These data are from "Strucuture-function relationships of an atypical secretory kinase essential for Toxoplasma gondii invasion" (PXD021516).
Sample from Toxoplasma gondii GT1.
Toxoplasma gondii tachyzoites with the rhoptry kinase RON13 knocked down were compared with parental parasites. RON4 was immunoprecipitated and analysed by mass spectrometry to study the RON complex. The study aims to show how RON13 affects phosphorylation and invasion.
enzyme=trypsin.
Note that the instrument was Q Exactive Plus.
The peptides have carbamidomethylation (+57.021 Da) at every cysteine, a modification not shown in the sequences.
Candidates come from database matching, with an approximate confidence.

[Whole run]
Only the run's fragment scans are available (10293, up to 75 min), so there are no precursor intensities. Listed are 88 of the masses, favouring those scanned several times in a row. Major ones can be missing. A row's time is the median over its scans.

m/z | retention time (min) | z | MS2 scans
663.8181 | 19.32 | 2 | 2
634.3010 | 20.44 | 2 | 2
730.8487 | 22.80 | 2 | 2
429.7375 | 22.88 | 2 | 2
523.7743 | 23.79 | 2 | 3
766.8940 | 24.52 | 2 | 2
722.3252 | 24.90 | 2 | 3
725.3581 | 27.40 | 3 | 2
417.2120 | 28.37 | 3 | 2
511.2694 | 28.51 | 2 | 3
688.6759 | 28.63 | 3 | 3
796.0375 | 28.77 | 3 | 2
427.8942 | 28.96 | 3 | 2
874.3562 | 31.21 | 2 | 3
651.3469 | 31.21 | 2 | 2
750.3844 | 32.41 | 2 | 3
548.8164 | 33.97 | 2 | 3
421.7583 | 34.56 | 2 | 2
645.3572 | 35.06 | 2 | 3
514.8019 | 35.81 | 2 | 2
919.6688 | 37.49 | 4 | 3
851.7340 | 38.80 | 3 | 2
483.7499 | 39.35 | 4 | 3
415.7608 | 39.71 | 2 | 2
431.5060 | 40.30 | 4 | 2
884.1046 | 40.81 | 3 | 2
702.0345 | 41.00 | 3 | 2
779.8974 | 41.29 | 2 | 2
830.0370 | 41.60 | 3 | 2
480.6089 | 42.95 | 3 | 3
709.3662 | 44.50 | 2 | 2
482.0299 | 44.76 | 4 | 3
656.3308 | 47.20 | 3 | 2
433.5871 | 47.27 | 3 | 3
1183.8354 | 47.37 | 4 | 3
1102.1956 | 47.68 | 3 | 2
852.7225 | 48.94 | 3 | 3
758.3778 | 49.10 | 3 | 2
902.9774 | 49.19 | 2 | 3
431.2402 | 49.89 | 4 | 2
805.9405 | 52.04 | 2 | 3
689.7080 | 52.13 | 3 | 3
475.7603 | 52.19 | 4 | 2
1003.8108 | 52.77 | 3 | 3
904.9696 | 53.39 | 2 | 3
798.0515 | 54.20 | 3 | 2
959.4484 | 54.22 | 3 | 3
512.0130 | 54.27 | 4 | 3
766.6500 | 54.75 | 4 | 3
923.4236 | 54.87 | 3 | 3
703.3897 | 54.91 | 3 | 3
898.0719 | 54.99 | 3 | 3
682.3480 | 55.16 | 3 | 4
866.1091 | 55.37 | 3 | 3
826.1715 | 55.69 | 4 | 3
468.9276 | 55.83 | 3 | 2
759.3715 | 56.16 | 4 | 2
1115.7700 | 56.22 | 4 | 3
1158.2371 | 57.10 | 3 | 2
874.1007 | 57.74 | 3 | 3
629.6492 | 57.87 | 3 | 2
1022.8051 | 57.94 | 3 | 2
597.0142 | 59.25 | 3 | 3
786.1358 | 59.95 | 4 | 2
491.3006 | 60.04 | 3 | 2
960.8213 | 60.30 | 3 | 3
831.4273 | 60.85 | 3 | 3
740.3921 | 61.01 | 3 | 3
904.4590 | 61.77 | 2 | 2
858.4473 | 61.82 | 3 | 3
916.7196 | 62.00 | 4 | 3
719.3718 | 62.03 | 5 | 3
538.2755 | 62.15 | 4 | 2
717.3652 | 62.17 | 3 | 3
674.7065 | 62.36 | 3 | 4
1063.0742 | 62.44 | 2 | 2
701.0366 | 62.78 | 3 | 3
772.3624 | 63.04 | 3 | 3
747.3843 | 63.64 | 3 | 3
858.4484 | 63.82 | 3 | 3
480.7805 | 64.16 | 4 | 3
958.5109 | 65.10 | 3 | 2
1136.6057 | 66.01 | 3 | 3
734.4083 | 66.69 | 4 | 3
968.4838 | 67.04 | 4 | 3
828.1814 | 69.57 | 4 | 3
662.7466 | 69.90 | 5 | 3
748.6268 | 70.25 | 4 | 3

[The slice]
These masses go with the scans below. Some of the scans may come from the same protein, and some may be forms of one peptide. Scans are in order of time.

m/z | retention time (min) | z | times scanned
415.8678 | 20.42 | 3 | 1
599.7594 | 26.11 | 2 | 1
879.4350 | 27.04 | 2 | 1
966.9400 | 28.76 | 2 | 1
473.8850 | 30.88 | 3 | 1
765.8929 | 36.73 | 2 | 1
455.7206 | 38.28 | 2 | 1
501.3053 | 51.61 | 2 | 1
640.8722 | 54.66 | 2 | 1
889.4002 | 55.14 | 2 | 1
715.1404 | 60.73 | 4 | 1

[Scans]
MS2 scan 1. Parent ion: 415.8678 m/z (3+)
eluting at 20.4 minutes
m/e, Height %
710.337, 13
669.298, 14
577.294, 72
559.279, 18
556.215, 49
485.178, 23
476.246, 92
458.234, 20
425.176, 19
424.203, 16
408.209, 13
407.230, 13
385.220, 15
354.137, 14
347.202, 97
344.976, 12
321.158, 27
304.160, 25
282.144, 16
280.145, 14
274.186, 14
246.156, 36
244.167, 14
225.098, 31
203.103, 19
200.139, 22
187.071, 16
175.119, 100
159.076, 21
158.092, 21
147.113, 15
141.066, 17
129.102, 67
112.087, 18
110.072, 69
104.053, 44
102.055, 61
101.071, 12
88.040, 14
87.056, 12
Interpreted peaks: imm(E) = 102.055; imm(M) = 104.053; imm(H) = 110.072; imm(R-NH3) = 112.087; y1-NH3 = 158.092; y1 = 175.119; internal SH = 225.098; y2 = 246.156; y5-H2O^2+ = 280.145; y3 = 347.202; internal SHE = 354.137; internal SHEA = 425.176; y4-H2O = 458.234; y4 = 476.246; b4 = 485.178; b5 = 556.215; y5-H2O = 559.279; y5 = 577.294; b6 = 669.298
Best candidate: MSHEALTETAR
P(correct): 99%
From: Lysine decarboxylase family protein (TGGT1_236570, S7W5X6)

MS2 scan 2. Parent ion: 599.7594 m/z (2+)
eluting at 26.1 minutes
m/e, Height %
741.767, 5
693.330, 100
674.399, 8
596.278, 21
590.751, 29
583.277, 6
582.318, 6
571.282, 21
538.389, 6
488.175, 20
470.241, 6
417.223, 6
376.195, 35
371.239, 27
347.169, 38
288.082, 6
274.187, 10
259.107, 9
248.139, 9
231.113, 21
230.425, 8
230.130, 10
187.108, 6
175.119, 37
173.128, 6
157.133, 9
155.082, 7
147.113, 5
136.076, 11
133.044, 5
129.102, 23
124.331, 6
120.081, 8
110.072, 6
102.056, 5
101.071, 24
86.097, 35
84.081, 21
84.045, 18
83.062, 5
Interpreted peaks: imm(Q-NH3) = 84.045; a1 = 101.071; imm(F) = 120.081; imm(Y) = 136.076; internal PG = 155.082; y1 = 175.119; a2 = 248.139; b2-NH3 = 259.107; y7^2+ = 347.169; y4 = 376.195; b4-H2O = 488.175; parent-H2O^2+ = 590.751; y6 = 596.278; y7 = 693.330
Best candidate: QFDDPGYGGSR
P(correct): 90%
From: DUF3228 domain-containing protein (TGGT1_203450, S7UVV0)

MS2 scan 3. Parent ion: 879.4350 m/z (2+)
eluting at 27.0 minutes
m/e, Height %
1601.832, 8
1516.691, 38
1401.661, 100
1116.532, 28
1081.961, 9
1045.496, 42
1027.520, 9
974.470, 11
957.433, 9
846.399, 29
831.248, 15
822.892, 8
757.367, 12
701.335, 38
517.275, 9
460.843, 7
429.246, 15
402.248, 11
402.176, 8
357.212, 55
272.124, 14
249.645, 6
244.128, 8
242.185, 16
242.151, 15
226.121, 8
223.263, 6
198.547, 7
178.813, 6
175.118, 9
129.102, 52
Interpreted peaks: y1 = 175.118; b2 = 242.185; internal KD = 244.128; b3 = 357.212; y3 = 402.248; y4 = 517.275; y13^2+ = 701.335; y15^2+ = 822.892; y7 = 846.399; y8-NH3 = 957.433; y8 = 974.470; y9 = 1045.496; y10 = 1116.532; y13 = 1401.661; y14 = 1516.691
Best candidate: LKDPSTAAQAEEDVQR
P(correct): 99%
From: Lysine decarboxylase family protein (TGGT1_236570, S7W5X6)

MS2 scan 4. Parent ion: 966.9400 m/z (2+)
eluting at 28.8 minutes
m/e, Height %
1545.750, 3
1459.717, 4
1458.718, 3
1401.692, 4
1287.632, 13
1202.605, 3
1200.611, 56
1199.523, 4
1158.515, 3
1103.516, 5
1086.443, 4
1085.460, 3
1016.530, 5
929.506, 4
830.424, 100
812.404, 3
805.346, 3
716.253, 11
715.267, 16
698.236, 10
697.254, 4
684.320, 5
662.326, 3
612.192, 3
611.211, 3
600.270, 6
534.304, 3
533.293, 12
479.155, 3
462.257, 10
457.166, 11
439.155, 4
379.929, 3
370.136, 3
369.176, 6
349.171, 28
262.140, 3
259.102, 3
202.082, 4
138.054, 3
Interpreted peaks: internal SN = 202.082; internal GSN = 259.102; y2 = 262.140; y3 = 349.171; internal PAEA = 369.176; b4-H2O = 370.136; b5-H2O = 457.166; y4 = 462.257; y5 = 533.293; y6 = 662.326; b8-H2O = 715.267; b8-NH3 = 716.253; y8-H2O = 812.404; y8 = 830.424; y9 = 929.506; y10 = 1016.530; b12-H2O = 1085.460; b12-NH3 = 1086.443; y12 = 1200.611; y13 = 1287.632; y14 = 1401.692; y15 = 1458.718; y15 13C = 1459.717; y16 = 1545.750
Best candidate: EGSNSGNSPSSVPAEAISDK
P(correct): 99%
From: Lysine decarboxylase family protein (TGGT1_236570, S7W5X6)

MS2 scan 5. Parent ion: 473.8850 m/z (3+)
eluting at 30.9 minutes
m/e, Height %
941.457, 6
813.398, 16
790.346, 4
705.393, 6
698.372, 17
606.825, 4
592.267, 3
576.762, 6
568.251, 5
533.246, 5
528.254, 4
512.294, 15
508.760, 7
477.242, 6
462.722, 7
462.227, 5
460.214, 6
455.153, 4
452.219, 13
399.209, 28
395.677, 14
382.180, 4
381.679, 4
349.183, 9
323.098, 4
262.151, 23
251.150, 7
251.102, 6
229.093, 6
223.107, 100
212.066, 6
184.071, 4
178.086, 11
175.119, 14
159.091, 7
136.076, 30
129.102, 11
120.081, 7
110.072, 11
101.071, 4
Interpreted peaks: imm(Q) = 101.071; imm(H) = 110.072; imm(Y) = 136.076; imm(W) = 159.091; y1 = 175.119; a2 = 223.107; internal NN = 229.093; b2 = 251.102; y2 = 262.151; y3-NH3 = 382.180; y3 = 399.209; y7-H2O^2+ = 462.227; y7-NH3^2+ = 462.722; y4 = 512.294; y8^2+ = 528.254; y9-NH3^2+ = 576.762; y5 = 698.372; y6 = 813.398; y7 = 941.457
Best candidate: SYNNQDWLHSR
P(correct): 99%
From: Lysine decarboxylase family protein (TGGT1_236570, S7W5X6)
Apparently also in the isolation window: IHDAESHILITADQSSR, charge 4, m/z 473.99; its peaks: b2 = 251.150; y3 = 349.183; y4 = 477.242; y5 = 592.267; b7 = 790.346

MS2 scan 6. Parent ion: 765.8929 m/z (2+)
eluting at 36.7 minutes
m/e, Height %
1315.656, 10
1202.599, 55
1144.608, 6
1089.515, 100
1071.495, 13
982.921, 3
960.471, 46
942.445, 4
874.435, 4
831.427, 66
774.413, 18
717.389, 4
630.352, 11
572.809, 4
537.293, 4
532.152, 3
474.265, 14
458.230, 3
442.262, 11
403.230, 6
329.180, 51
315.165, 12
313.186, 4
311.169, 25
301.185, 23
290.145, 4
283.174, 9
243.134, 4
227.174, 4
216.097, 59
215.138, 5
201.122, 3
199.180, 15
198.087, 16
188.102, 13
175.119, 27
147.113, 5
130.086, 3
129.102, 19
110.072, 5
Interpreted peaks: y1 = 175.119; a2 = 188.102; b2-H2O = 198.087; internal LI-CO = 199.180; internal TL = 215.138; b2 = 216.097; internal LI = 227.174; internal IE = 243.134; y2 = 290.145; a3 = 301.185; b3-H2O = 311.169; internal SGVA = 315.165; b3 = 329.180; y3 = 403.230; b4 = 442.262; y4 = 474.265; y6 = 630.352; y7 = 717.389; y8 = 774.413; y9 = 831.427; y10 = 960.471; y11-H2O = 1071.495; y11 = 1089.515; y12 = 1202.599
Best candidate: NTLIEEGGSGVALDR
P(correct): 99%
From: DUF3228 domain-containing protein (TGGT1_203450, S7UVV0)

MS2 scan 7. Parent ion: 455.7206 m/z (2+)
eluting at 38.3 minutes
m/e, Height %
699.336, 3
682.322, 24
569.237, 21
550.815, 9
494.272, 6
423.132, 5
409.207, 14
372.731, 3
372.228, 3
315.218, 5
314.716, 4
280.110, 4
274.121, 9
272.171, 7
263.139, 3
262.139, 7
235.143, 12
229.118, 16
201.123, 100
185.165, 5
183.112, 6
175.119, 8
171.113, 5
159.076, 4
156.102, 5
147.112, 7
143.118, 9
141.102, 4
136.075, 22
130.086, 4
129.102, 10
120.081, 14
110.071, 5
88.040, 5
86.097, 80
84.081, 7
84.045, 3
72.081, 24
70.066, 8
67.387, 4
Interpreted peaks: imm(K-NH3) = 84.081; imm(L/I) = 86.097; a1 = 88.040; imm(F) = 120.081; y1-H2O = 129.102; y1-NH3 = 130.086; y1 = 147.112; a2 = 201.123; b2 = 229.118; y2 = 262.139; internal IC = 274.121; y3 = 409.207; internal CFD = 423.132; y4 = 569.237; y5 = 682.322
Best candidate: DIICFDK
P(correct): 99%
From: Lysine decarboxylase family protein (TGGT1_236570, S7W5X6)

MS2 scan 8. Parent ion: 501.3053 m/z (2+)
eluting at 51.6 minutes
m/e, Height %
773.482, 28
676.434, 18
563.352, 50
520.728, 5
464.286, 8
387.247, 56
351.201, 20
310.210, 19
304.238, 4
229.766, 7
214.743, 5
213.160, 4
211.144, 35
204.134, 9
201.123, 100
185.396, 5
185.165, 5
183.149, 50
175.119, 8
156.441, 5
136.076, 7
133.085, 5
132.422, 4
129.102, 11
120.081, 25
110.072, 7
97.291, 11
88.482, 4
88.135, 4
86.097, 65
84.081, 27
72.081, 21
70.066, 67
Interpreted peaks: imm(P) = 70.066; imm(V) = 72.081; imm(K-NH3) = 84.081; imm(L/I) = 86.097; imm(F) = 120.081; y1-H2O = 129.102; internal IP-CO = 183.149; internal IV-CO = 185.165; a2 = 201.123; y2 = 204.134; internal IP = 211.144; internal IV = 213.160; internal PIV = 310.210; y3 = 351.201; y7^2+ = 387.247; y4 = 464.286; y5 = 563.352; y6 = 676.434; y7 = 773.482
Best candidate: DIPIVLFGK
P(correct): 99%
From: Lysine decarboxylase family protein (TGGT1_236570, S7W5X6)

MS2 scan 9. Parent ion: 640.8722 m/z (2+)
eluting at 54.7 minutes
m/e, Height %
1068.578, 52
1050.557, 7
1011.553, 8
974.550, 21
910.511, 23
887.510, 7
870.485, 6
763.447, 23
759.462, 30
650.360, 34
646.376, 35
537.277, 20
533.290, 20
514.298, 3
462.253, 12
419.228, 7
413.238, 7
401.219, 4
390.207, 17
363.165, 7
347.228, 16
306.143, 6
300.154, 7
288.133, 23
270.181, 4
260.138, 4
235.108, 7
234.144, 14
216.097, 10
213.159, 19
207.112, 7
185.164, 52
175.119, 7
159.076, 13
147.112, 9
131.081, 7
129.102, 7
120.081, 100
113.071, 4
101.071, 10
Interpreted peaks: imm(F) = 120.081; internal GT-CO = 131.081; internal GT = 159.076; y1 = 175.119; a2 = 185.164; b2 = 213.159; internal GSA = 216.097; b3 = 270.181; internal GTF-H2O = 288.133; internal GTF = 306.143; internal FGSA = 363.165; y4 = 390.207; internal LGTF = 419.228; y5 = 537.277; y6 = 650.360; y7 = 763.447; y8 = 910.511; y9 = 1011.553; y10 = 1068.578
Best candidate: VLGTFLLFGSAR
P(correct): 99%
From: Lysine decarboxylase family protein (TGGT1_236570, S7W5X6)

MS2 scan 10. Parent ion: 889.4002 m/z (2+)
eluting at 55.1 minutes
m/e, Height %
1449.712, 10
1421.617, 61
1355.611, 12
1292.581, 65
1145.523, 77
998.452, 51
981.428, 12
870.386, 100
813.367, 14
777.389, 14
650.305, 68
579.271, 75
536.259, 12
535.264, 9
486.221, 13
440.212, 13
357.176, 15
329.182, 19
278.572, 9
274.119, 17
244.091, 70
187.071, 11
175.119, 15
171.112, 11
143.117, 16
Interpreted peaks: internal GI-CO = 143.117; internal GI = 171.112; y1 = 175.119; b2 = 187.071; b3 = 244.091; a4 = 329.182; b4 = 357.176; b5 = 486.221; y4 = 579.271; y5 = 650.305; y6 = 813.367; y7 = 870.386; y8-NH3 = 981.428; y8 = 998.452; y9 = 1145.523; y10 = 1292.581; y11 = 1421.617
Best candidate: DAGIEFFQGYAPFCR
P(correct): 99%
From: DUF3228 domain-containing protein (TGGT1_203450, S7UVV0)

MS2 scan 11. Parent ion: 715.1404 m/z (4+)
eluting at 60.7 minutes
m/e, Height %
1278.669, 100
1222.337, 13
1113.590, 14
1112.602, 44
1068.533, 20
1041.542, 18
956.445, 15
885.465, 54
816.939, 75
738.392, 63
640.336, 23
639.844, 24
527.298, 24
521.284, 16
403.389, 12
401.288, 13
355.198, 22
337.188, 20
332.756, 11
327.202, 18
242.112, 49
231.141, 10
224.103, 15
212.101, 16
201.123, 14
Interpreted peaks: internal SL = 201.123; internal PN = 212.101; internal PGS-H2O = 224.103; internal PGS = 242.112; internal LPGS = 355.198; y3 = 401.288; b9^2+ = 521.284; b4 = 527.298; y11^2+ = 639.844; b6 = 738.392; y15^2+ = 816.939; b7 = 885.465; b9 = 1041.542; y9 = 1068.533; b10 = 1112.602; y11 = 1278.669
Best candidate: HLYIPNFVGALPGSLPITADNEHLLR
P(correct): 90%
From: DUF3228 domain-containing protein (TGGT1_203450, S7UVV0)

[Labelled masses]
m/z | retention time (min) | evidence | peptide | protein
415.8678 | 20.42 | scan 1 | MSHEALTETAR | Lysine decarboxylase family protein (S7W5X6)
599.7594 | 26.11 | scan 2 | QFDDPGYGGSR | DUF3228 domain-containing protein (S7UVV0)
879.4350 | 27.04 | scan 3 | LKDPSTAAQAEEDVQR | Lysine decarboxylase family protein (S7W5X6)
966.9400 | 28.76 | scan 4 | EGSNSGNSPSSVPAEAISDK | Lysine decarboxylase family protein (S7W5X6)
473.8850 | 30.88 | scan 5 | SYNNQDWLHSR | Lysine decarboxylase family protein (S7W5X6)
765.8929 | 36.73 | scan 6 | NTLIEEGGSGVALDR | DUF3228 domain-containing protein (S7UVV0)
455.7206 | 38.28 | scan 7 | DIICFDK | Lysine decarboxylase family protein (S7W5X6)
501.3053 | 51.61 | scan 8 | DIPIVLFGK | Lysine decarboxylase family protein (S7W5X6)
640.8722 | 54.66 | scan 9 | VLGTFLLFGSAR | Lysine decarboxylase family protein (S7W5X6)
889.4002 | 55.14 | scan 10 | DAGIEFFQGYAPFCR | DUF3228 domain-containing protein (S7UVV0)
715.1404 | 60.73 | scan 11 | HLYIPNFVGALPGSLPITADNEHLLR | DUF3228 domain-containing protein (S7UVV0)

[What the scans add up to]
- Scans 1, 3, 4, 5, 7, 8 and 9: 7 peptides of Lysine decarboxylase family protein (TGGT1_236570, S7W5X6). These scans cover residues 5-15, 28-47, 56-66, 89-100, 118-133, 298-306 and 311-317 of its 397 residues.
- Scans 2, 6, 10 and 11: 4 peptides of DUF3228 domain-containing protein (TGGT1_203450, S7UVV0). These scans cover residues 269-279, 299-339 and 427-441 of its 465 residues.